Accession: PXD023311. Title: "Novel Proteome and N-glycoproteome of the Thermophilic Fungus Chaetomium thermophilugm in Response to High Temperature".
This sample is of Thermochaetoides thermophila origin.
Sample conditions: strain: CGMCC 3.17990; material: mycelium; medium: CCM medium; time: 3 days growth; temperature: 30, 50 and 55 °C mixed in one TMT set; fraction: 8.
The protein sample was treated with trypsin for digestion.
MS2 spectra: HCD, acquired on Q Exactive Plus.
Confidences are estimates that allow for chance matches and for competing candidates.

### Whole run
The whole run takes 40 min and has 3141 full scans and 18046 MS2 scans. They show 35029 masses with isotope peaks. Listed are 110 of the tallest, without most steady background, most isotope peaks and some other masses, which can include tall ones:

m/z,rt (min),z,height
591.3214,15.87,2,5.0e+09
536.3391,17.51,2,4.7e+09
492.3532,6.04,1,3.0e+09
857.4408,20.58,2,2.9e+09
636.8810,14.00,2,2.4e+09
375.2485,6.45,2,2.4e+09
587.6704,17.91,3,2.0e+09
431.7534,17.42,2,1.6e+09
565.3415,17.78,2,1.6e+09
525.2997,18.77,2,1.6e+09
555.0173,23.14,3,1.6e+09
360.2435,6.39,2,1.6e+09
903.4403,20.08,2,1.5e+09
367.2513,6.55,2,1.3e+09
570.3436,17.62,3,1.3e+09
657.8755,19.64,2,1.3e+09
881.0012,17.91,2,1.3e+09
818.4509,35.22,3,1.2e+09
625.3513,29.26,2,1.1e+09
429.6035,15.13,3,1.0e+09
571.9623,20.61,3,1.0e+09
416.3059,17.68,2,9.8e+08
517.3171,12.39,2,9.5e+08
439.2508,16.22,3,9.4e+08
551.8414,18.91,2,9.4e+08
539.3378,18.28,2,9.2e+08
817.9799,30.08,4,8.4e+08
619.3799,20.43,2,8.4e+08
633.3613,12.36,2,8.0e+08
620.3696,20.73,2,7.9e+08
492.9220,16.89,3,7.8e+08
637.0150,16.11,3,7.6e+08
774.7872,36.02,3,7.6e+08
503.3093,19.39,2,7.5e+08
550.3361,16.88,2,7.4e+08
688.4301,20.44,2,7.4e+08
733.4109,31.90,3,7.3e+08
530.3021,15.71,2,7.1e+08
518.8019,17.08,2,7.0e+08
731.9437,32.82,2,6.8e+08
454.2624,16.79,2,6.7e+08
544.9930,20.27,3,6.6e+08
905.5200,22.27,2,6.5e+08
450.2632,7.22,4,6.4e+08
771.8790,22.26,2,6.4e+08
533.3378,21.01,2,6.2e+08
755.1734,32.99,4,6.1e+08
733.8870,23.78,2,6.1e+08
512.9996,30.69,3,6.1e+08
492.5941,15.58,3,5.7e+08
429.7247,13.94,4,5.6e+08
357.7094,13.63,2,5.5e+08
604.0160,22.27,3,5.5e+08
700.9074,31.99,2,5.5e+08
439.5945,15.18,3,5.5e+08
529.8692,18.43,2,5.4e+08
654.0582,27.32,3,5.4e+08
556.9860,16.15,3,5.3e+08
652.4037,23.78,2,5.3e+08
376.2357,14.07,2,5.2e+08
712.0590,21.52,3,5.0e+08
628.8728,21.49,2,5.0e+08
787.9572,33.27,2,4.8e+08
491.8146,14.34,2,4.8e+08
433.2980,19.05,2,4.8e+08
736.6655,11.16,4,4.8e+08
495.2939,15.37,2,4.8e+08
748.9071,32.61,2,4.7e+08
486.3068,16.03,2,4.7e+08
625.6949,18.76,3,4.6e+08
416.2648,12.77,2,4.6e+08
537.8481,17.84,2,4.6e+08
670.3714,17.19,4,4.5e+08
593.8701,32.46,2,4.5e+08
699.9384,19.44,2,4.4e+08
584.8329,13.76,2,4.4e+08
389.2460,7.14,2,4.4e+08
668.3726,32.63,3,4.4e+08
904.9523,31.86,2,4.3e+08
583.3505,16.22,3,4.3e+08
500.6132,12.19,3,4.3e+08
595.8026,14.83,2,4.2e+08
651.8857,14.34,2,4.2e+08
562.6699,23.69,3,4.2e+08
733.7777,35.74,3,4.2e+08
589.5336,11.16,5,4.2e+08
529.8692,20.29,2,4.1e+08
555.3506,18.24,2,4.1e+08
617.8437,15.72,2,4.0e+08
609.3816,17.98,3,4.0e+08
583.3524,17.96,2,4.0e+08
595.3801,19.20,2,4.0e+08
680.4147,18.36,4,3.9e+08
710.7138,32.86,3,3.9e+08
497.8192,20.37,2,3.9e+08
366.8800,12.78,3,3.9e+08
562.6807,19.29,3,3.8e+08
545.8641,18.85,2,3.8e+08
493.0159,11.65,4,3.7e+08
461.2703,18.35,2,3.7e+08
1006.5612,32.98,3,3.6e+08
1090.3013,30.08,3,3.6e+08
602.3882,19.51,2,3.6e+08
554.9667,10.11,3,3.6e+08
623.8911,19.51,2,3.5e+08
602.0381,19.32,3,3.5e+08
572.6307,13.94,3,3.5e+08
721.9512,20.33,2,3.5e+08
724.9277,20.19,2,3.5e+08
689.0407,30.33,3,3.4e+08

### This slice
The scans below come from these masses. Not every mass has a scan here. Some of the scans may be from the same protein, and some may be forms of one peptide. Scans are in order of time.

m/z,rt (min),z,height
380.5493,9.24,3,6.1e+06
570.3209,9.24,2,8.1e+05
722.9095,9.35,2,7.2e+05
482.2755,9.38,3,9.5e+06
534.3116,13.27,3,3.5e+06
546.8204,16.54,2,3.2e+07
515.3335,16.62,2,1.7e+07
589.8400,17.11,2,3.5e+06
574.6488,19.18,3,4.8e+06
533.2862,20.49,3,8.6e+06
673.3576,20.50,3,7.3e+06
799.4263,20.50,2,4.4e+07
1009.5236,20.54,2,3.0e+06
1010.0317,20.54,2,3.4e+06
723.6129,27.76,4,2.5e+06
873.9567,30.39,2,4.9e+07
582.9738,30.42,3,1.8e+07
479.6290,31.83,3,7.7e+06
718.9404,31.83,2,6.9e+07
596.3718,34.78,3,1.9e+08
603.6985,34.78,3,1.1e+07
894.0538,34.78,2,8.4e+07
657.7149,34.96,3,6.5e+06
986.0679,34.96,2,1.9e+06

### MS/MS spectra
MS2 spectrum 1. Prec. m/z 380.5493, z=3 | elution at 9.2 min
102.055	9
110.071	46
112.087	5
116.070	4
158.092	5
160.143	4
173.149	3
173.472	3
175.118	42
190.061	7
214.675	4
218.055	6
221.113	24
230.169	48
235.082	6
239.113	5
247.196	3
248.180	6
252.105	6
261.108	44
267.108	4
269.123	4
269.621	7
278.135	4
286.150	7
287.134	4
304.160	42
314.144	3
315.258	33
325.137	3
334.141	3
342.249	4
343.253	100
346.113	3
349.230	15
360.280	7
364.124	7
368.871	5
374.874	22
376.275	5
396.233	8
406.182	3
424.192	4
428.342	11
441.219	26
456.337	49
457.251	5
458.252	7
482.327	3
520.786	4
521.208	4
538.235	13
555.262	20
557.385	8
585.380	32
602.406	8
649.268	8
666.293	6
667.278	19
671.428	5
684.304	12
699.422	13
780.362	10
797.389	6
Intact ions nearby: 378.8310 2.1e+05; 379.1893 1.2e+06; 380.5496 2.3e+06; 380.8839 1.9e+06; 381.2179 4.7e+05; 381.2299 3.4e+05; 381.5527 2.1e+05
Assignment: (tmt)-LIENHER, almost certain
Matched peaks: 175.118 -> y1, 304.160 -> y2, 441.219 -> y3, 221.113 -> y3(2+), 555.262 -> y4, 278.135 -> y4(2+), 684.304 -> y5, 797.389 -> y6, 343.253 -> b1, 456.337 -> b2, 585.380 -> b3, 699.422 -> b4, 158.092 -> y1-NH3, 286.150 -> y2-H2O, 287.134 -> y2-NH3, 424.192 -> y3-NH3, 538.235 -> y4-NH3, 269.621 -> y4-NH3(2+), 666.293 -> y5-H2O, 667.278 -> y5-NH3, 334.141 -> y5-NH3(2+), 780.362 -> y6-NH3, 315.258 -> a1, 428.342 -> a2, 557.385 -> a3, 671.428 -> a4, 374.874 -> precursor-NH3(3+), 239.113 -> int(HE-CO), 267.108 -> int(HE), 102.055 -> imm(E), 110.071 -> imm(H), 112.087 -> imm(R-NH3), 230.169 -> intact tag

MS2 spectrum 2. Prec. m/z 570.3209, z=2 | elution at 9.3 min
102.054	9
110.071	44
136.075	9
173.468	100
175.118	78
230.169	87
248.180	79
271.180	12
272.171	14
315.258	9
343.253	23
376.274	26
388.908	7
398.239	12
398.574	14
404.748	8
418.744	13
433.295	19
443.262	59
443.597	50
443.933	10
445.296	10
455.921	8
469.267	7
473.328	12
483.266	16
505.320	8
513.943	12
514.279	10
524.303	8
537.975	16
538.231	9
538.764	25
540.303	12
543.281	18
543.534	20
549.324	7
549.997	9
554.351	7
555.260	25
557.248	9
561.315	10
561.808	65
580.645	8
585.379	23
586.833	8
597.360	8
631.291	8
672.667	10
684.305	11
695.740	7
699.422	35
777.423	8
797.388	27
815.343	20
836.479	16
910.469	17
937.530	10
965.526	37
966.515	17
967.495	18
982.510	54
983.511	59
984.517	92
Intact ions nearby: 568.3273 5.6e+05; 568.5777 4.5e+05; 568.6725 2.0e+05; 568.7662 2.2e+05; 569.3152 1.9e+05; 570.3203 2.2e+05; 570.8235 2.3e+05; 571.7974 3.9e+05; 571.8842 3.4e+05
Same neutral mass as scan 1, in a different charge state and at about the same time. Shared peaks include scan 1's b1, b3, b4, y1, y4, y5 and y6.
Assignment: (tmt)-LIENHER, almost certain
Matched peaks: 175.118 -> y1, 555.260 -> y4, 684.305 -> y5, 797.388 -> y6, 343.253 -> b1, 585.379 -> b3, 699.422 -> b4, 836.479 -> b5, 418.744 -> b5(2+), 965.526 -> b6, 483.266 -> b6(2+), 538.231 -> y4-NH3, 315.258 -> a1, 937.530 -> a6, 561.315 -> precursor-H2O(2+), 561.808 -> precursor-NH3(2+), 102.054 -> imm(E), 110.071 -> imm(H), 230.169 -> intact tag

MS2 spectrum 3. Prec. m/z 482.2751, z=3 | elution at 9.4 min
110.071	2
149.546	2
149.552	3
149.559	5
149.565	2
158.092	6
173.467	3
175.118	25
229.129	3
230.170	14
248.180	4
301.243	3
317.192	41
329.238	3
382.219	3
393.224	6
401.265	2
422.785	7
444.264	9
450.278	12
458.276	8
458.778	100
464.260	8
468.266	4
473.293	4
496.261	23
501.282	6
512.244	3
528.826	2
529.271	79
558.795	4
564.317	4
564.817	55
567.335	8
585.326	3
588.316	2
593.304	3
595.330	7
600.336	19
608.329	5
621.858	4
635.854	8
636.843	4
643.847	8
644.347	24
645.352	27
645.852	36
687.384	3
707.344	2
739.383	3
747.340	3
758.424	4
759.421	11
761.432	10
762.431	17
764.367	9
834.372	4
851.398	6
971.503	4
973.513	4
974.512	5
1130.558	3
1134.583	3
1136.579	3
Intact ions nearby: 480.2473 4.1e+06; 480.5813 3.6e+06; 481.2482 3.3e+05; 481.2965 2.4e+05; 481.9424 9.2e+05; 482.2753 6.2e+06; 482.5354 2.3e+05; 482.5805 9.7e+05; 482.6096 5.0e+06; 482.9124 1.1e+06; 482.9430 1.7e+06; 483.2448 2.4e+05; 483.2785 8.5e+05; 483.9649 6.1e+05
Assignment: (tmt)-VDK(tmt)DPDAAR, almost certain
Matched peaks: 175.118 -> y1, 317.192 -> y3, 529.271 -> y5, 501.282 -> y7(2+), 558.795 -> y8(2+), 329.238 -> b1, 444.264 -> b2, 401.265 -> b3(2+), 458.778 -> b4(2+), 564.817 -> b6(2+), 600.336 -> b7(2+), 635.854 -> b8(2+), 158.092 -> y1-NH3, 229.129 -> y2-NH3, 512.244 -> y5-NH3, 301.243 -> a1, 473.293 -> int(DK(tmt)), 588.316 -> int(DK(tmt)D), 230.170 -> intact tag

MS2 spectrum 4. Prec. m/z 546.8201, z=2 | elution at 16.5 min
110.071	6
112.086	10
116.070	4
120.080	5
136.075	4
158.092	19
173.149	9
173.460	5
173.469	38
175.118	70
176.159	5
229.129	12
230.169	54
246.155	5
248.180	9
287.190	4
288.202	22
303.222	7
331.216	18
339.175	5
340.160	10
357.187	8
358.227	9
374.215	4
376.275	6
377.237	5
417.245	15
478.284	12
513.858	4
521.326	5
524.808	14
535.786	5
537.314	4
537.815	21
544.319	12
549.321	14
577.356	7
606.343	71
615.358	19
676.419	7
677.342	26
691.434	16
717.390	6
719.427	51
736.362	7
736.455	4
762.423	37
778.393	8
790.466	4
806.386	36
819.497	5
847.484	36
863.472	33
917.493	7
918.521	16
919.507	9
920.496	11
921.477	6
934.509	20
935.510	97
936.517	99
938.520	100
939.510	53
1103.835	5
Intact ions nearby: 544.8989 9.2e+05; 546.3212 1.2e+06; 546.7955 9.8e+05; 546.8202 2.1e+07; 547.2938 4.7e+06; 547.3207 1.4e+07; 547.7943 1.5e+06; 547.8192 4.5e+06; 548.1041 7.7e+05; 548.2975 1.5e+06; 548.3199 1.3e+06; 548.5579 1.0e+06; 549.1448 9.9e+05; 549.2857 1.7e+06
Assignment: (tmt)-TFAGIQAR, almost certain
Matched peaks: 175.118 -> y1, 246.155 -> y2, 374.215 -> y3, 544.319 -> y5, 615.358 -> y6, 762.423 -> y7, 331.216 -> b1, 478.284 -> b2, 549.321 -> b3, 606.343 -> b4, 719.427 -> b5, 847.484 -> b6, 918.521 -> b7, 158.092 -> y1-NH3, 229.129 -> y2-NH3, 357.187 -> y3-NH3, 303.222 -> a1, 521.326 -> a3, 691.434 -> a5, 537.815 -> precursor-H2O(2+), 112.086 -> imm(R-NH3), 120.080 -> imm(F), 230.169 -> intact tag
Probable second peptide in the scan: (tmt)-FVTVNER, charge 2, m/z 547.31; its peaks: 577.356 -> b3, 676.419 -> b4, 717.390 -> y6, 790.466 -> b5, 919.507 -> b6

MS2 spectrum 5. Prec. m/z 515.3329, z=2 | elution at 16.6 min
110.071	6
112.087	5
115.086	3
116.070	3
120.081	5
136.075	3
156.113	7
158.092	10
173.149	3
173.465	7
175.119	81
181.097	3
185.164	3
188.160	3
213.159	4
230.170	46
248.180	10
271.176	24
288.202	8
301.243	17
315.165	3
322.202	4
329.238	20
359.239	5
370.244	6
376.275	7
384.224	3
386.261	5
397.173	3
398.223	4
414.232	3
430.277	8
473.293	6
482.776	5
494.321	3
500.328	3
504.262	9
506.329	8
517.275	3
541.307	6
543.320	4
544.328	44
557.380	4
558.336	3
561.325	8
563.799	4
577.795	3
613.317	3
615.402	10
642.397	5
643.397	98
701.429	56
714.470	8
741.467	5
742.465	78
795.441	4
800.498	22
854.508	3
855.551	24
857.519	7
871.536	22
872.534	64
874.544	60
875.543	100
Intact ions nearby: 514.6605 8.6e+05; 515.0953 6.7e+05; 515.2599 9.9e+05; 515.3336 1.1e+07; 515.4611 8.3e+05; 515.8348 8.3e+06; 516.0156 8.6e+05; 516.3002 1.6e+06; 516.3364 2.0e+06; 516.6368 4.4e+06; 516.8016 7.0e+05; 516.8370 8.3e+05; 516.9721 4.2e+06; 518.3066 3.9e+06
Assignment: (tmt)-VGSAVVLR, almost certain
Matched peaks: 175.119 -> y1, 288.202 -> y2, 557.380 -> y5, 701.429 -> y7, 329.238 -> b1, 386.261 -> b2, 473.293 -> b3, 544.328 -> b4, 643.397 -> b5, 742.465 -> b6, 855.551 -> b7, 158.092 -> y1-NH3, 271.176 -> y2-NH3, 370.244 -> y3-NH3, 301.243 -> a1, 615.402 -> a5, 714.470 -> a6, 506.329 -> precursor-H2O(2+), 185.164 -> int(VL-CO), 213.159 -> int(VL), 315.165 -> int(GSAV), 112.087 -> imm(R-NH3), 230.170 -> intact tag

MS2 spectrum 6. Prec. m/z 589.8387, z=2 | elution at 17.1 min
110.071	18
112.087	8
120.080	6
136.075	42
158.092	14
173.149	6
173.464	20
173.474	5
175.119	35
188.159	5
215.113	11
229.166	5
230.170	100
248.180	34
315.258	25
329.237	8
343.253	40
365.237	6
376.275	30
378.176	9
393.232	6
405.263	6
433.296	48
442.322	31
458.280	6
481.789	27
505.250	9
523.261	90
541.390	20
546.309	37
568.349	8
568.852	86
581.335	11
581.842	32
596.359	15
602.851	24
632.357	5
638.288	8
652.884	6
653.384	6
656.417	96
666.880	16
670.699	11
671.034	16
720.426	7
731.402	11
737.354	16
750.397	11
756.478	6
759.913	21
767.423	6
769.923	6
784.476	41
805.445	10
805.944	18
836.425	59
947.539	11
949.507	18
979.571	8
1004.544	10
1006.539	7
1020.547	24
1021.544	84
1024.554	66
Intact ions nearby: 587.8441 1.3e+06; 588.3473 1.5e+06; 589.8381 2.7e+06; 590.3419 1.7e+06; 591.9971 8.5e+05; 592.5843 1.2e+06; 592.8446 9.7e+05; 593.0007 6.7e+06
Assignment: (tmt)-IVVDQYGR, almost certain
Matched peaks: 175.119 -> y1, 523.261 -> y4, 638.288 -> y5, 737.354 -> y6, 836.425 -> y7, 343.253 -> b1, 442.322 -> b2, 541.390 -> b3, 656.417 -> b4, 784.476 -> b5, 947.539 -> b6, 158.092 -> y1-NH3, 215.113 -> y2-NH3, 378.176 -> y3-NH3, 505.250 -> y4-H2O, 315.258 -> a1, 756.478 -> a5, 112.087 -> imm(R-NH3), 136.075 -> imm(Y), 230.170 -> intact tag

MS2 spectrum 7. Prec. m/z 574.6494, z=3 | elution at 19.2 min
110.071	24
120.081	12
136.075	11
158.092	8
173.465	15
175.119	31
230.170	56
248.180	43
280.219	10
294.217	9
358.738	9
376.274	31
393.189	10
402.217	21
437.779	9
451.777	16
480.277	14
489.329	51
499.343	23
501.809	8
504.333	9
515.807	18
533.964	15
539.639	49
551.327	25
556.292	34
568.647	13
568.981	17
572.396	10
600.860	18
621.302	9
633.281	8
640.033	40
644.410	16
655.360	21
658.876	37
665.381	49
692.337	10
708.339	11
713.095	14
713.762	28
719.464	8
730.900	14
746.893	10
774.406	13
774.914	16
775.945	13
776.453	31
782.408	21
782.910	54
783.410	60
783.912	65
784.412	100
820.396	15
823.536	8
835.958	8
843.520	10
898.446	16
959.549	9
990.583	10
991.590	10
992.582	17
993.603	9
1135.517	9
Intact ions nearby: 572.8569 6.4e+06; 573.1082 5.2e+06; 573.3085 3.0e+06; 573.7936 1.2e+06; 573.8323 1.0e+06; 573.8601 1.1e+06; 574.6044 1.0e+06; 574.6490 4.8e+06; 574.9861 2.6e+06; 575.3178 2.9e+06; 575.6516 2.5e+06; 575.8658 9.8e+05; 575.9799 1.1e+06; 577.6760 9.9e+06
Assignment: (tmt)-K(tmt)WEQAVEMSR, almost certain
Matched peaks: 175.119 -> y1, 393.189 -> y3, 621.302 -> y5, 692.337 -> y6, 820.396 -> y7, 1135.517 -> y9, 294.217 -> b1(2+), 451.777 -> b3(2+), 515.807 -> b4(2+), 551.327 -> b5(2+), 600.860 -> b6(2+), 665.381 -> b7(2+), 730.900 -> b8(2+), 158.092 -> y1-NH3, 568.647 -> precursor-H2O(3+), 568.981 -> precursor-NH3(3+), 230.170 -> intact tag

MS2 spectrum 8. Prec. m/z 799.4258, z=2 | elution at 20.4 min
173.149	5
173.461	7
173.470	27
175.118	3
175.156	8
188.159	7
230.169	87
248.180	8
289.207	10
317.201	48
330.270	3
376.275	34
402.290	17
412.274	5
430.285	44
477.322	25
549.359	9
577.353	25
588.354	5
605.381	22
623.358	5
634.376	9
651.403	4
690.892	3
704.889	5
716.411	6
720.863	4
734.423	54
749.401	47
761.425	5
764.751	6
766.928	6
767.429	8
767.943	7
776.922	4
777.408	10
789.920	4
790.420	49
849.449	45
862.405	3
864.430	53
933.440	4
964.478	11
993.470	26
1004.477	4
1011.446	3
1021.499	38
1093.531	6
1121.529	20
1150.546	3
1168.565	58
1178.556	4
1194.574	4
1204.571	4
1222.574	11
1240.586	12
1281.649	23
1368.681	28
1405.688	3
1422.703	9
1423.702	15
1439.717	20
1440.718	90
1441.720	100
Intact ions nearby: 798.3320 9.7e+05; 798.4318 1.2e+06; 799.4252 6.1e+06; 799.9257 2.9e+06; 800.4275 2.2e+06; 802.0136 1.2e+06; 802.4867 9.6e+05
Assignment: (tmt)-SIFGDDEQTK(tmt), almost certain
Matched peaks: 376.275 -> y1, 477.322 -> y2, 605.381 -> y3, 734.423 -> y4, 849.449 -> y5, 964.478 -> y6, 1021.499 -> y7, 1168.565 -> y8, 1281.649 -> y9, 317.201 -> b1, 430.285 -> b2, 577.353 -> b3, 634.376 -> b4, 749.401 -> b5, 864.430 -> b6, 993.470 -> b7, 1121.529 -> b8, 1222.574 -> b9, 588.354 -> y3-NH3, 716.411 -> y4-H2O, 1004.477 -> y7-NH3, 1150.546 -> y8-H2O, 412.274 -> b2-H2O, 1204.571 -> b9-H2O, 289.207 -> a1, 402.290 -> a2, 549.359 -> a3, 1093.531 -> a8, 1194.574 -> a9, 790.420 -> precursor-H2O(2+), 230.169 -> intact tag

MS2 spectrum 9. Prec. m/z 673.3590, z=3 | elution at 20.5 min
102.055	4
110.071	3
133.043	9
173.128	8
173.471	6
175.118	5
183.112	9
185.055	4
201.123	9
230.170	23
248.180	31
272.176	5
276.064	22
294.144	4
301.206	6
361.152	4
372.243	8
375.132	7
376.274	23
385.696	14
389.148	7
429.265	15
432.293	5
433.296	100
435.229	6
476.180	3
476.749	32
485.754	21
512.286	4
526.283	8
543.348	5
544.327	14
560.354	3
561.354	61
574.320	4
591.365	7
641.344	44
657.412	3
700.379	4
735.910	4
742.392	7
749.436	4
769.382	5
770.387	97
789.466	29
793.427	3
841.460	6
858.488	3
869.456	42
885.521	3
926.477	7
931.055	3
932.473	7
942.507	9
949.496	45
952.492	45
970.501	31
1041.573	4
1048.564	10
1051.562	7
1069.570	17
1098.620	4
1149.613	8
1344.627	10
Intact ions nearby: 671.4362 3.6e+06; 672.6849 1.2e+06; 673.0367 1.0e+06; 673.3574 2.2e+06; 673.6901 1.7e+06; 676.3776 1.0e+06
Assignment: (tmt)-AAGPDEVTVC(cam)DLQGK(tmt), almost certain
Matched peaks: 376.274 -> y1, 433.296 -> y2, 561.354 -> y3, 789.466 -> y5, 949.496 -> y6, 1048.564 -> y7, 1149.613 -> y8, 301.206 -> b1, 372.243 -> b2, 429.265 -> b3, 641.344 -> b5, 770.387 -> b6, 869.456 -> b7, 970.501 -> b8, 1069.570 -> b9, 1344.627 -> b11, 543.348 -> y3-H2O, 544.327 -> y3-NH3, 657.412 -> y4-NH3, 932.473 -> y6-NH3, 952.492 -> b8-H2O, 1051.562 -> b9-H2O, 742.392 -> a6, 841.460 -> a7, 942.507 -> a8, 1041.573 -> a9, 173.128 -> int(VT-CO), 183.112 -> int(VT-H2O), 201.123 -> int(VT), 276.064 -> int(C(cam)D), 361.152 -> int(TVC(cam)), 375.132 -> int(VC(cam)D), 389.148 -> int(C(cam)DL), 476.180 -> int(TVC(cam)D), 102.055 -> imm(E), 133.043 -> imm(C(cam)), 230.170 -> intact tag

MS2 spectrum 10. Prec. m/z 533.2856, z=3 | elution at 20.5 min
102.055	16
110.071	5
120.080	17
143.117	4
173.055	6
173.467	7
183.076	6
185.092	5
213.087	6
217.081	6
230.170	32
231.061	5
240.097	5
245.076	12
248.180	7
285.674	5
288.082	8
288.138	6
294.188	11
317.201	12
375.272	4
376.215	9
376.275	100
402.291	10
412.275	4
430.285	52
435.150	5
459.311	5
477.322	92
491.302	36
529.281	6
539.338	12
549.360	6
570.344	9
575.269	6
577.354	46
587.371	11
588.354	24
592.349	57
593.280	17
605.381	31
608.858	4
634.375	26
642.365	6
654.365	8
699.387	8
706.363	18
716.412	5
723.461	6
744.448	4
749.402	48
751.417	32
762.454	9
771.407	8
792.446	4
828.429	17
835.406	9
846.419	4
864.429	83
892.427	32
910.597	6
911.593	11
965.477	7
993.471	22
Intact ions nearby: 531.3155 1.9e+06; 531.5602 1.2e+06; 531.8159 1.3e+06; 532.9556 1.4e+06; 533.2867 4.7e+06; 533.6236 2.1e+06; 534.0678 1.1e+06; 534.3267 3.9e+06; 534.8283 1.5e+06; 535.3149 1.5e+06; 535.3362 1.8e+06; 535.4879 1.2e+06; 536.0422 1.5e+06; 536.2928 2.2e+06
The same neutral mass as scan 8, at another charge and at about the same time. The peaks in common include that scan's b3, b4, b5, b6, b7, y1, y2 and y3.
Assignment: (tmt)-SIFGDDEQTK(tmt), almost certain
Matched peaks: 376.275 -> y1, 477.322 -> y2, 605.381 -> y3, 317.201 -> b1, 430.285 -> b2, 577.354 -> b3, 634.375 -> b4, 749.402 -> b5, 864.429 -> b6, 993.471 -> b7, 459.311 -> y2-H2O, 587.371 -> y3-H2O, 588.354 -> y3-NH3, 294.188 -> y3-H2O(2+), 716.412 -> y4-H2O, 412.275 -> b2-H2O, 846.419 -> b6-H2O, 402.291 -> a2, 549.360 -> a3, 965.477 -> a7, 173.055 -> int(GD), 217.081 -> int(DE-CO), 231.061 -> int(DD), 245.076 -> int(DE), 288.082 -> int(GDD), 435.150 -> int(FGDD), 102.055 -> imm(E), 120.080 -> imm(F), 230.170 -> intact tag
Probable second peptide in the scan: (tmt)-M(ox)ESLEGLTDK(tmt), charge 3, m/z 532.95; its peaks: 491.302 -> y2, 592.349 -> y3, 593.280 -> b3, 706.363 -> b4, 762.454 -> y5, 835.406 -> b5, 892.427 -> b6

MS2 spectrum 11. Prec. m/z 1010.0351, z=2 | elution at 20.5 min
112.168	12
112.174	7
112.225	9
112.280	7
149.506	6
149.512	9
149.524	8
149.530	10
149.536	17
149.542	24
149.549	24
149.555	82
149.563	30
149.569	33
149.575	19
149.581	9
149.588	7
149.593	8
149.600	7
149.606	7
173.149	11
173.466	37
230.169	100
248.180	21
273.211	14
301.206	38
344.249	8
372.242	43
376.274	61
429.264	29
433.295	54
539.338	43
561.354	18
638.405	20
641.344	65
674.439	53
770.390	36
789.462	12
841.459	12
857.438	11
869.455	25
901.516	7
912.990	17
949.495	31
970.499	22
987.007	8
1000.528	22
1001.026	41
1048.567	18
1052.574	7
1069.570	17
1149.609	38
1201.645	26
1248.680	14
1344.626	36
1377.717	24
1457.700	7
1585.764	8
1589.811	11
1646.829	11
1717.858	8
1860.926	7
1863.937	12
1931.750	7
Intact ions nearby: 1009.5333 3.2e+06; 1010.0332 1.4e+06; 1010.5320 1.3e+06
Assignment: (tmt)-AAGPDEVTVC(cam)DLQGK(tmt) isolated at M+1, almost certain
Matched peaks: 376.274 -> y1, 433.295 -> y2, 561.354 -> y3, 674.439 -> y4, 789.462 -> y5, 949.495 -> y6, 1048.567 -> y7, 1149.609 -> y8, 1248.680 -> y9, 1377.717 -> y10, 1589.811 -> y12, 1646.829 -> y13, 1717.858 -> y14, 301.206 -> b1, 372.242 -> b2, 429.264 -> b3, 641.344 -> b5, 770.390 -> b6, 869.455 -> b7, 970.499 -> b8, 1069.570 -> b9, 1344.626 -> b11, 1457.700 -> b12, 1585.764 -> b13, 273.211 -> a1, 344.249 -> a2, 841.459 -> a7, 1000.528 -> precursor-H2O(2+), 1001.026 -> precursor-NH3(2+), 230.169 -> intact tag

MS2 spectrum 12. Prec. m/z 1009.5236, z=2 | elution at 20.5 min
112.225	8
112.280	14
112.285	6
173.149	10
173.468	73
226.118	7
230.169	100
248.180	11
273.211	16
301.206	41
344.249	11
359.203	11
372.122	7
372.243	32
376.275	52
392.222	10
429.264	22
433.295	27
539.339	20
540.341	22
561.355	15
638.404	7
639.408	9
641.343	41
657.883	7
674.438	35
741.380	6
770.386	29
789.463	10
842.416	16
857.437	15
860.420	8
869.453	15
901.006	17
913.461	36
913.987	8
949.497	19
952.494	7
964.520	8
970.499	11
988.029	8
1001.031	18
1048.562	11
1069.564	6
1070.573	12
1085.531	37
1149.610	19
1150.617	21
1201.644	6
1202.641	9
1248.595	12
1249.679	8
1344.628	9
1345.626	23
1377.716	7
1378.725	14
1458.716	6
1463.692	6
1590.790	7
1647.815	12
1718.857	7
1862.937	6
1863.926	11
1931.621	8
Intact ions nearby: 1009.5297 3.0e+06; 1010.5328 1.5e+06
Same neutral mass as scan 9, in a different charge state and at about the same time. The peaks in common include scan 9's b11, y1, y2, y3, y5, y6, y7 and y8.
Assignment: (tmt)-AAGPDEVTVC(cam)DLQGK(tmt), highly likely
Matched peaks: 376.275 -> y1, 433.295 -> y2, 561.355 -> y3, 674.438 -> y4, 789.463 -> y5, 949.497 -> y6, 1048.562 -> y7, 1149.610 -> y8, 1377.716 -> y10, 301.206 -> b1, 372.243 -> b2, 429.264 -> b3, 641.343 -> b5, 770.386 -> b6, 869.453 -> b7, 970.499 -> b8, 1069.564 -> b9, 1344.628 -> b11, 952.494 -> b8-H2O, 273.211 -> a1, 344.249 -> a2, 226.118 -> int(AGP), 230.169 -> intact tag, 1150.617 -> y8 13C

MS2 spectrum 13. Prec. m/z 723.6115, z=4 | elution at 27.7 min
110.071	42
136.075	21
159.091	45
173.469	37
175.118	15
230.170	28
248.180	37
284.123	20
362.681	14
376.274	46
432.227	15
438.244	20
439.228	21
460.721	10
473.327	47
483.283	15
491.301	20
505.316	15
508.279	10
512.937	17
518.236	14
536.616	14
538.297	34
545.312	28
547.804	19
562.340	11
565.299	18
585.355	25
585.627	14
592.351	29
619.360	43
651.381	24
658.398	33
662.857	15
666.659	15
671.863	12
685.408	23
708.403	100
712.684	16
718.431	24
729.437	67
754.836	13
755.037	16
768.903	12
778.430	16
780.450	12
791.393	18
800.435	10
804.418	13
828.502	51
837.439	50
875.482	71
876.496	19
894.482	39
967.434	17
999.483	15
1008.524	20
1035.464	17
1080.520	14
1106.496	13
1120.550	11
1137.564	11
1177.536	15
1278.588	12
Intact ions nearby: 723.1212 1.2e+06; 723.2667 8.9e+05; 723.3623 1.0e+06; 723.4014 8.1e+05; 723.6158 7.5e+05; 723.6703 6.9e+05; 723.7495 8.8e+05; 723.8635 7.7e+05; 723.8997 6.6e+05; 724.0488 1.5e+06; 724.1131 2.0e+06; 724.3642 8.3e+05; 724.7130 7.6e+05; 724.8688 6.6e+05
Assignment: (tmt)-SDILAVHEFTHGAM(ox)ENWGLVTYR, almost certain
Matched peaks: 175.118 -> y1, 439.228 -> y3, 538.297 -> y4, 651.381 -> y5, 708.403 -> y6, 894.482 -> y7, 1008.524 -> y8, 1137.564 -> y9, 432.227 -> b2, 545.312 -> b3, 658.398 -> b4, 729.437 -> b5, 828.502 -> b6, 483.283 -> b7(2+), 547.804 -> b8(2+), 671.863 -> b10(2+), 768.903 -> b12(2+), 512.937 -> b12(3+), 804.418 -> b13(2+), 536.616 -> b13(3+), 585.627 -> b14(3+), 999.483 -> b16(2+), 666.659 -> b16(3+), 662.857 -> b10-H2O(2+), 110.071 -> imm(H), 136.075 -> imm(Y), 159.091 -> imm(W), 230.170 -> intact tag

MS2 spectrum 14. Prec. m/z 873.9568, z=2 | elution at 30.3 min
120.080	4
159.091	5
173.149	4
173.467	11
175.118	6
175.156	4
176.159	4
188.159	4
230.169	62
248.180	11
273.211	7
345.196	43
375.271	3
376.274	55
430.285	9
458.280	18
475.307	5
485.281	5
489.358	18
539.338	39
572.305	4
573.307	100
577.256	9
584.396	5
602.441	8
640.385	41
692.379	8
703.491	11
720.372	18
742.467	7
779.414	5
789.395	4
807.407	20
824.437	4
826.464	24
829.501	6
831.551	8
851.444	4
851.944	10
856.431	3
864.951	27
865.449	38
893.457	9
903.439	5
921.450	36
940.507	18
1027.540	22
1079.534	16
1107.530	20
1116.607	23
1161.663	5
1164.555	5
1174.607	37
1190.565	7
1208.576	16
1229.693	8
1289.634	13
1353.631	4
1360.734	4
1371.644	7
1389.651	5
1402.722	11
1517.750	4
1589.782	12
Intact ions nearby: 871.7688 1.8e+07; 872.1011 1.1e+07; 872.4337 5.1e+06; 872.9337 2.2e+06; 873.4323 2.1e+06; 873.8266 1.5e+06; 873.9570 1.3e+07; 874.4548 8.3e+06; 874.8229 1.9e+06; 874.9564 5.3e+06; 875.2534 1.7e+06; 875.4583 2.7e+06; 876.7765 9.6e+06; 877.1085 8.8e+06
Assignment: (tmt)-DLDFSNWTYK(tmt), almost certain
Matched peaks: 376.274 -> y1, 539.338 -> y2, 640.385 -> y3, 826.464 -> y4, 940.507 -> y5, 1027.540 -> y6, 1174.607 -> y7, 1289.634 -> y8, 1402.722 -> y9, 345.196 -> b1, 458.280 -> b2, 573.307 -> b3, 720.372 -> b4, 807.407 -> b5, 921.450 -> b6, 1107.530 -> b7, 1208.576 -> b8, 1371.644 -> b9, 789.395 -> b5-H2O, 903.439 -> b6-H2O, 1190.565 -> b8-H2O, 1353.631 -> b9-H2O, 430.285 -> a2, 692.379 -> a4, 779.414 -> a5, 893.457 -> a6, 1079.534 -> a7, 864.951 -> precursor-H2O(2+), 865.449 -> precursor-NH3(2+), 120.080 -> imm(F), 159.091 -> imm(W), 230.169 -> intact tag

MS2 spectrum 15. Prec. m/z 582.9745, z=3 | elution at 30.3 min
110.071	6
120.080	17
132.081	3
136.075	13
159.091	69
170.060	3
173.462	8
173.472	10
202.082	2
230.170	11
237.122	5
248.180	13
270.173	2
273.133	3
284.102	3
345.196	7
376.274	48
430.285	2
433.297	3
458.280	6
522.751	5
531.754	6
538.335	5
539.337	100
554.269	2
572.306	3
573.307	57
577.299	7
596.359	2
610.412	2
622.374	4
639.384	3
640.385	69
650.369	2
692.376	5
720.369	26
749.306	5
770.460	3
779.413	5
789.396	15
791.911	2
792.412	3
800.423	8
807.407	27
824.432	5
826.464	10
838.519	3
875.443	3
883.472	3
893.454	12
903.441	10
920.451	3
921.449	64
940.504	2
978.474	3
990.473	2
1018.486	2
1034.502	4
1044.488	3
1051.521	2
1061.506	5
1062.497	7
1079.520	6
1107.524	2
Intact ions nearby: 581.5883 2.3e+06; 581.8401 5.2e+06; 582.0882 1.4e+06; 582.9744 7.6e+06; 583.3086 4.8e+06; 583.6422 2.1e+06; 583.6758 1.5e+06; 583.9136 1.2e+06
The same neutral mass as scan 14, in a different charge state and at about the same time. Recurring here: that scan's b5, b6, b7, y1, y2, y3, y4 and y5.
Assignment: (tmt)-DLDFSNWTYK(tmt), almost certain
Matched peaks: 376.274 -> y1, 539.337 -> y2, 270.173 -> y2(2+), 640.385 -> y3, 826.464 -> y4, 940.504 -> y5, 345.196 -> b1, 458.280 -> b2, 573.307 -> b3, 720.369 -> b4, 807.407 -> b5, 921.449 -> b6, 1107.524 -> b7, 622.374 -> y3-H2O, 789.396 -> b5-H2O, 903.441 -> b6-H2O, 430.285 -> a2, 692.376 -> a4, 779.413 -> a5, 893.454 -> a6, 577.299 -> precursor-NH3(3+), 202.082 -> int(SN), 120.080 -> imm(F), 136.075 -> imm(Y), 159.091 -> imm(W), 230.170 -> intact tag

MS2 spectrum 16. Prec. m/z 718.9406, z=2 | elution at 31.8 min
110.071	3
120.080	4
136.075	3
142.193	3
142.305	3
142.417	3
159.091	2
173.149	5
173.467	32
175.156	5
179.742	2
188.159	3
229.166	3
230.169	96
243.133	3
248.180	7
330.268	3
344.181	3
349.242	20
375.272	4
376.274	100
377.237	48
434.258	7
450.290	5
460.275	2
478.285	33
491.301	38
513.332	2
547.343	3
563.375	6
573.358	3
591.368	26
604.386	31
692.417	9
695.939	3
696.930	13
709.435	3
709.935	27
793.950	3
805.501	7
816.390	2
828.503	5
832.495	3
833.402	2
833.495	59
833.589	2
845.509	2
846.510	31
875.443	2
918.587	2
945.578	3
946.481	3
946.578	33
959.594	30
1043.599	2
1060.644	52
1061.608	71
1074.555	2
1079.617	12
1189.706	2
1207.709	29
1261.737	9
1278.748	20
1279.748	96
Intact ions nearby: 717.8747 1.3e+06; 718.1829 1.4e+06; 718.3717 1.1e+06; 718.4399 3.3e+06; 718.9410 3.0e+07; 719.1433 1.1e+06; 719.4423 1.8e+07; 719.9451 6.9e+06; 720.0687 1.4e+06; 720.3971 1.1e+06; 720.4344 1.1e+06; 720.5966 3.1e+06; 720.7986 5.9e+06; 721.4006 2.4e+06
Assignment: (tmt)-FTLELIDK(tmt), almost certain
Matched peaks: 376.274 -> y1, 491.301 -> y2, 604.386 -> y3, 846.510 -> y5, 959.594 -> y6, 1060.644 -> y7, 377.237 -> b1, 478.285 -> b2, 591.368 -> b3, 833.495 -> b5, 946.578 -> b6, 1061.608 -> b7, 828.503 -> y5-H2O, 460.275 -> b2-H2O, 573.358 -> b3-H2O, 1043.599 -> b7-H2O, 349.242 -> a1, 450.290 -> a2, 563.375 -> a3, 805.501 -> a5, 918.587 -> a6, 709.935 -> precursor-H2O(2+), 243.133 -> int(LE), 344.181 -> int(TLE), 120.080 -> imm(F), 230.169 -> intact tag

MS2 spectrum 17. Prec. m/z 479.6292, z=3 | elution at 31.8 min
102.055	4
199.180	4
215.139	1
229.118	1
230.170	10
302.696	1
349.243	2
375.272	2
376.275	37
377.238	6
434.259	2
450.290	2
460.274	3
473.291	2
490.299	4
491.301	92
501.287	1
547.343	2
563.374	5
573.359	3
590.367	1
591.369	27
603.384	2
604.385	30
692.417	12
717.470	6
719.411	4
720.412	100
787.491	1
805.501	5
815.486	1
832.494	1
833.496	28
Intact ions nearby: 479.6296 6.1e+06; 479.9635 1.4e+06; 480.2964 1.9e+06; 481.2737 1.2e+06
Same neutral mass as scan 16, at another charge and at about the same time. Shared peaks include that scan's b1, b3, b5, y1, y2 and y3.
Assignment: (tmt)-FTLELIDK(tmt), almost certain
Matched peaks: 376.275 -> y1, 491.301 -> y2, 604.385 -> y3, 302.696 -> y3(2+), 717.470 -> y4, 377.238 -> b1, 591.369 -> b3, 720.412 -> b4, 833.496 -> b5, 473.291 -> y2-H2O, 460.274 -> b2-H2O, 573.359 -> b3-H2O, 815.486 -> b5-H2O, 349.243 -> a1, 450.290 -> a2, 563.374 -> a3, 692.417 -> a4, 805.501 -> a5, 215.139 -> int(TL), 229.118 -> int(ID), 102.055 -> imm(E), 230.170 -> intact tag

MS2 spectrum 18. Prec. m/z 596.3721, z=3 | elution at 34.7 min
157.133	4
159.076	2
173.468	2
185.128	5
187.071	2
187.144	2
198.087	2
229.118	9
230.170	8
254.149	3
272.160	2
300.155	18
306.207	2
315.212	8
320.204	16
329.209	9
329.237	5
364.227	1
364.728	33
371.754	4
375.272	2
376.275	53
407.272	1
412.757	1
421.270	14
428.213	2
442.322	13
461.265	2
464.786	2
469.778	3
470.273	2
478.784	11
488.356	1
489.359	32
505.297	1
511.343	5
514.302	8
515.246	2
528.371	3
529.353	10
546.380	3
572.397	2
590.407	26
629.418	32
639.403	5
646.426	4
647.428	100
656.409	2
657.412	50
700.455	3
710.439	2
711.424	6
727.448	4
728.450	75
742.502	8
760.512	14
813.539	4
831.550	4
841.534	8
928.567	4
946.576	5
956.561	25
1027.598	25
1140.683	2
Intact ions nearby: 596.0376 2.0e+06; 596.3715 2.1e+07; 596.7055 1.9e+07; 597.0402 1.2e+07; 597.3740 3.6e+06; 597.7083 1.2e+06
Assignment: (tmt)-VLSQALDALGTLK(tmt), almost certain
Matched peaks: 376.275 -> y1, 489.359 -> y2, 590.407 -> y3, 647.428 -> y4, 760.512 -> y5, 831.550 -> y6, 946.576 -> y7, 329.237 -> b1, 442.322 -> b2, 529.353 -> b3, 657.412 -> b4, 728.450 -> b5, 841.534 -> b6, 956.561 -> b7, 1027.598 -> b8, 1140.683 -> b9, 572.397 -> y3-H2O, 629.418 -> y4-H2O, 315.212 -> y4-H2O(2+), 742.502 -> y5-H2O, 371.754 -> y5-H2O(2+), 813.539 -> y6-H2O, 407.272 -> y6-H2O(2+), 928.567 -> y7-H2O, 464.786 -> y7-H2O(2+), 511.343 -> b3-H2O, 639.403 -> b4-H2O, 710.439 -> b5-H2O, 711.424 -> b5-NH3, 700.455 -> a5, 157.133 -> int(AL-CO), 159.076 -> int(GT), 185.128 -> int(AL), 187.071 -> int(DA), 229.118 -> int(LD), 254.149 -> int(LGT-H2O), 272.160 -> int(LGT), 300.155 -> int(ALD), 428.213 -> int(QALD), 230.170 -> intact tag

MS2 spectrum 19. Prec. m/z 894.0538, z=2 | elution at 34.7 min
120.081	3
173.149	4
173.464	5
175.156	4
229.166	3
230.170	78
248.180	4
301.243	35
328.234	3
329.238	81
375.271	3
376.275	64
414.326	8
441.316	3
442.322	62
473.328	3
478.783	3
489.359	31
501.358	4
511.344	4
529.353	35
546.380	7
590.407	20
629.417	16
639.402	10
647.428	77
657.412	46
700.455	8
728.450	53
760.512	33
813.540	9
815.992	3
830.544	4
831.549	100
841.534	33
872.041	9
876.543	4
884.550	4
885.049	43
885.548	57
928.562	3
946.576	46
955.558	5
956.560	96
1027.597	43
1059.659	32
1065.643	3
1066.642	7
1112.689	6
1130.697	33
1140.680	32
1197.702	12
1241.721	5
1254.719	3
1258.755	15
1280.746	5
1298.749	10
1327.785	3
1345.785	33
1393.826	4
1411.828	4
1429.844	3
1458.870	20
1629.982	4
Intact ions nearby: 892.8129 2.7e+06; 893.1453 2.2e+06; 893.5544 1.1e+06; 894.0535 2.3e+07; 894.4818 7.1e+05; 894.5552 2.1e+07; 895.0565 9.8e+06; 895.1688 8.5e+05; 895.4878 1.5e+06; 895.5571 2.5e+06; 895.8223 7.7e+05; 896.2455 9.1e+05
The same neutral mass as scan 18, in a different charge state and at about the same time. Shared peaks include scan 18's b9, y1, y2, y3, y4, y5, y6 and y7.
Assignment: (tmt)-VLSQALDALGTLK(tmt), almost certain
Matched peaks: 376.275 -> y1, 489.359 -> y2, 590.407 -> y3, 647.428 -> y4, 760.512 -> y5, 831.549 -> y6, 946.576 -> y7, 1059.659 -> y8, 1130.697 -> y9, 1258.755 -> y10, 1345.785 -> y11, 1458.870 -> y12, 329.238 -> b1, 442.322 -> b2, 529.353 -> b3, 657.412 -> b4, 728.450 -> b5, 841.534 -> b6, 956.560 -> b7, 1027.597 -> b8, 1140.680 -> b9, 1197.702 -> b10, 1298.749 -> b11, 1411.828 -> b12, 629.417 -> y4-H2O, 813.540 -> y6-H2O, 928.562 -> y7-H2O, 1112.689 -> y9-H2O, 1241.721 -> y10-NH3, 1327.785 -> y11-H2O, 511.344 -> b3-H2O, 639.402 -> b4-H2O, 1280.746 -> b11-H2O, 1393.826 -> b12-H2O, 301.243 -> a1, 414.326 -> a2, 501.358 -> a3, 700.455 -> a5, 885.049 -> precursor-H2O(2+), 885.548 -> precursor-NH3(2+), 230.170 -> intact tag

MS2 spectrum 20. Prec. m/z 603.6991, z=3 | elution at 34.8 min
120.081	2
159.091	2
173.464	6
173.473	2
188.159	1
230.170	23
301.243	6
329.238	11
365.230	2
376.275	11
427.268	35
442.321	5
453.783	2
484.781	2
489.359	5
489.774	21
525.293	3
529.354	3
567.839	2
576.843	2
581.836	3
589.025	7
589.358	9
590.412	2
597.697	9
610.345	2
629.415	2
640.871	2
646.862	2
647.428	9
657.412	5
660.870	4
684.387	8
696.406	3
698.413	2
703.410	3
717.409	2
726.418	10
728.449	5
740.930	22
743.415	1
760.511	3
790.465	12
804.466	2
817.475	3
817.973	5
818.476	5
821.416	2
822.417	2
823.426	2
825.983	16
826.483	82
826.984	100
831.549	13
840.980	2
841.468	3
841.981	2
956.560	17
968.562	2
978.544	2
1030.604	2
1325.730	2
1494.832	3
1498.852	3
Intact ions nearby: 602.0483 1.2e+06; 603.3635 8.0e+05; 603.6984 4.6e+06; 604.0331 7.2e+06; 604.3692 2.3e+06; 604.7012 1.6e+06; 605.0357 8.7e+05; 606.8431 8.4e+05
Against scan 18, the neutral mass is about 21.98 Da heavier. Recurring here: that scan's b4, b5, y1, y2, y3, y4, y5 and y6. Moved by the same mass: scan 18's b7 to 978.544, y7 to 968.562.
Assignment: (tmt)-VLSQALDALGTLK(tmt), carrying a sodium ion in place of a proton (+21.982 Da) at an undetermined site, highly likely
Matched peaks: 376.275 -> y1, 489.359 -> y2, 590.412 -> y3, 647.428 -> y4, 760.511 -> y5, 831.549 -> y6, 968.562 -> y7, 484.781 -> y7(2+), 576.843 -> y9(2+), 640.871 -> y10(2+), 684.387 -> y11(2+), 740.930 -> y12(2+), 329.238 -> b1, 442.321 -> b2, 529.354 -> b3, 657.412 -> b4, 728.449 -> b5, 978.544 -> b7, 629.415 -> y4-H2O, 567.839 -> y9-H2O(2+), 301.243 -> a1, 597.697 -> precursor-H2O(3+), 230.170 -> intact tag

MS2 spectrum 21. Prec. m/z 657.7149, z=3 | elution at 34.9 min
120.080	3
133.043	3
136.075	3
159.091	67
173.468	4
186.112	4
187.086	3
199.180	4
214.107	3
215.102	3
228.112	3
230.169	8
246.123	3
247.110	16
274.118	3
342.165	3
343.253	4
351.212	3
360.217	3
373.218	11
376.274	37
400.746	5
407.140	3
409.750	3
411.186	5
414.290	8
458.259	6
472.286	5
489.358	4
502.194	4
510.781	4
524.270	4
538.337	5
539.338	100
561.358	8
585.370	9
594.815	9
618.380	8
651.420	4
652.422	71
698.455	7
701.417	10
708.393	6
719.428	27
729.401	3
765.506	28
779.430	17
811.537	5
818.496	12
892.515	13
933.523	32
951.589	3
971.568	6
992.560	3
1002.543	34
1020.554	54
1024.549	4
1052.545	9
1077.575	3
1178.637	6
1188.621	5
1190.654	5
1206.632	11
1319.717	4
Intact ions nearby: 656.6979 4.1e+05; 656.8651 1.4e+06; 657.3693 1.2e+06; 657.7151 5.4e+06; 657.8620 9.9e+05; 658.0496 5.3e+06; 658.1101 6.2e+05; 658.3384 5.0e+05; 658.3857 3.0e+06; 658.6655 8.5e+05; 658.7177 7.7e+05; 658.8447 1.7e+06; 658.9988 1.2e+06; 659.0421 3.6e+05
Assignment: (tmt)-LAFGTVDSWLIYK(tmt), almost certain
Matched peaks: 376.274 -> y1, 539.338 -> y2, 652.422 -> y3, 765.506 -> y4, 951.589 -> y5, 779.430 -> y11(2+), 343.253 -> b1, 414.290 -> b2, 561.358 -> b3, 618.380 -> b4, 719.428 -> b5, 818.496 -> b6, 933.523 -> b7, 1020.554 -> b8, 1206.632 -> b9, 1319.717 -> b10, 701.417 -> b5-H2O, 1002.543 -> b8-H2O, 1188.621 -> b9-H2O, 992.560 -> a8, 1178.637 -> a9, 215.102 -> int(VD), 246.123 -> int(SW-CO), 274.118 -> int(SW), 120.080 -> imm(F), 136.075 -> imm(Y), 159.091 -> imm(W), 230.169 -> intact tag

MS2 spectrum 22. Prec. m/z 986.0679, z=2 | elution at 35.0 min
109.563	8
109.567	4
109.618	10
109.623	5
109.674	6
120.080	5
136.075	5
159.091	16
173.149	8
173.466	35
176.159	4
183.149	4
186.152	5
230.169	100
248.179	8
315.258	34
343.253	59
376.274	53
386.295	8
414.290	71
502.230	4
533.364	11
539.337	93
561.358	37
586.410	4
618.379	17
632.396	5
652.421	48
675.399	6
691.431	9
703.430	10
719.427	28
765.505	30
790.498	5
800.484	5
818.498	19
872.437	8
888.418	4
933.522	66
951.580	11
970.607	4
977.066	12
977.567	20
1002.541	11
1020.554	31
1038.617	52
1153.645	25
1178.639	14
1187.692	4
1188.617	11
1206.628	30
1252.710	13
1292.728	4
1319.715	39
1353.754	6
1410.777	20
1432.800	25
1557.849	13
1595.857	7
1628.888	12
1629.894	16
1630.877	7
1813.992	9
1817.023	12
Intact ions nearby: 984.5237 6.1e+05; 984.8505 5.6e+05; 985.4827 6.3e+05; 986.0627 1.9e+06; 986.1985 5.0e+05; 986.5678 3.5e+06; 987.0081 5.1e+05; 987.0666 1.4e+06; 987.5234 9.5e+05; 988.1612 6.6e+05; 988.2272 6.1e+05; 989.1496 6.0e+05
Same neutral mass as scan 21, at another charge and at about the same time. Recurring here: that scan's b8, b9, b10, y1, y2, y3, y4 and y5.
Assignment: (tmt)-LAFGTVDSWLIYK(tmt), almost certain
Matched peaks: 376.274 -> y1, 539.337 -> y2, 652.421 -> y3, 765.505 -> y4, 951.580 -> y5, 1038.617 -> y6, 1153.645 -> y7, 1252.710 -> y8, 1353.754 -> y9, 1410.777 -> y10, 1557.849 -> y11, 1628.888 -> y12, 343.253 -> b1, 414.290 -> b2, 561.358 -> b3, 618.379 -> b4, 719.427 -> b5, 818.498 -> b6, 933.522 -> b7, 1020.554 -> b8, 1206.628 -> b9, 1319.715 -> b10, 1432.800 -> b11, 1595.857 -> b12, 800.484 -> b6-H2O, 1002.541 -> b8-H2O, 1188.617 -> b9-H2O, 315.258 -> a1, 386.295 -> a2, 533.364 -> a3, 691.431 -> a5, 790.498 -> a6, 1178.639 -> a9, 977.066 -> precursor-H2O(2+), 502.230 -> int(DSWL), 120.080 -> imm(F), 136.075 -> imm(Y), 159.091 -> imm(W), 230.169 -> intact tag, 977.567 -> precursor-H2O(2+) 13C, 1629.894 -> y12 13C

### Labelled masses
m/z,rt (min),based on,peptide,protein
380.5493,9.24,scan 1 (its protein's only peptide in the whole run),(tmt)-LIENHER,DUF3824 domain-containing protein (G0S0G7) (rests on one peptide)
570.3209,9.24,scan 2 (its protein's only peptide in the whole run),(tmt)-LIENHER,DUF3824 domain-containing protein (G0S0G7) (rests on one peptide)
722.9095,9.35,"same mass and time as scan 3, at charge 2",(tmt)-VDK(tmt)DPDAAR,Dtdp-4-dehydrorhamnose reductase-like protein (G0S7S0)
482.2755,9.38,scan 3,(tmt)-VDK(tmt)DPDAAR,Dtdp-4-dehydrorhamnose reductase-like protein (G0S7S0)
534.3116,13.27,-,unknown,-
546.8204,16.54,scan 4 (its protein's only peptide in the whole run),(tmt)-TFAGIQAR,Ubiquinone biosynthesis monooxygenase-like protein (G0SCG2) (rests on one peptide)
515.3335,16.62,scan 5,(tmt)-VGSAVVLR,Dtdp-4-dehydrorhamnose reductase-like protein (G0S7S0)
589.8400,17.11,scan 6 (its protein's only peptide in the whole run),(tmt)-IVVDQYGR,Uncharacterized protein (G0S8E2) (rests on one peptide)
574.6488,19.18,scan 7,(tmt)-K(tmt)WEQAVEMSR,glycerol kinase (G0SAG9)
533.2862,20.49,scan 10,(tmt)-SIFGDDEQTK(tmt),Aminopeptidase (G0S3C8)
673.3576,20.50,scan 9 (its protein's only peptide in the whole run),(tmt)-AAGPDEVTVC(cam)DLQGK(tmt),Amidohydrolase 3 domain-containing protein (G0SC11) (rests on one peptide)
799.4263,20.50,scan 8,(tmt)-SIFGDDEQTK(tmt),Aminopeptidase (G0S3C8)
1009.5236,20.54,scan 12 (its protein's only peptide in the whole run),(tmt)-AAGPDEVTVC(cam)DLQGK(tmt),Amidohydrolase 3 domain-containing protein (G0SC11) (rests on one peptide)
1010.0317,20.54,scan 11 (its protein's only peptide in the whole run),(tmt)-AAGPDEVTVC(cam)DLQGK(tmt) isolated at M+1,Amidohydrolase 3 domain-containing protein (G0SC11) (rests on one peptide)
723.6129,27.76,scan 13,(tmt)-SDILAVHEFTHGAM(ox)ENWGLVTYR,Aminopeptidase (G0S3C8)
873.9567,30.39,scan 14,(tmt)-DLDFSNWTYK(tmt),Aminopeptidase (G0S3C8)
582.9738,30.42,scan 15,(tmt)-DLDFSNWTYK(tmt),Aminopeptidase (G0S3C8)
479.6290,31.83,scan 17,(tmt)-FTLELIDK(tmt),Aminopeptidase (G0S3C8)
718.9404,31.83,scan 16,(tmt)-FTLELIDK(tmt),Aminopeptidase (G0S3C8)
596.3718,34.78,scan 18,(tmt)-VLSQALDALGTLK(tmt),Aminopeptidase (G0S3C8)
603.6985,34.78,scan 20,"(tmt)-VLSQALDALGTLK(tmt) and a sodium ion in place of a proton (+21.982 Da), position not fixed by the fragments",Aminopeptidase (G0S3C8)
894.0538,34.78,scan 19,(tmt)-VLSQALDALGTLK(tmt),Aminopeptidase (G0S3C8)
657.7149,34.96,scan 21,(tmt)-LAFGTVDSWLIYK(tmt),glycerol kinase (G0SAG9)
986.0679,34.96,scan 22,(tmt)-LAFGTVDSWLIYK(tmt),glycerol kinase (G0SAG9)

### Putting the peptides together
- Scans 3 and 5: 2 peptides of Dtdp-4-dehydrorhamnose reductase-like protein (CTHT_0028600, G0S7S0, Chaetomium thermophilum). These scans cover residues 79-87 and 159-166 of its 322 residues.
- Scans 7, 21 and 22: 2 peptides of glycerol kinase (CTHT_0042250, G0SAG9, Chaetomium thermophilum). These scans cover residues 225-237 and 569-578 of its 590 residues.
- Scans 8, 10, 13, 14, 15, 16, 17, 18, 19 and 20: 5 peptides of Aminopeptidase (CTHT_0020550, G0S3C8, Chaetomium thermophilum). These scans cover residues 22-31, 271-293, 608-630 and 636-643 of its 884 residues.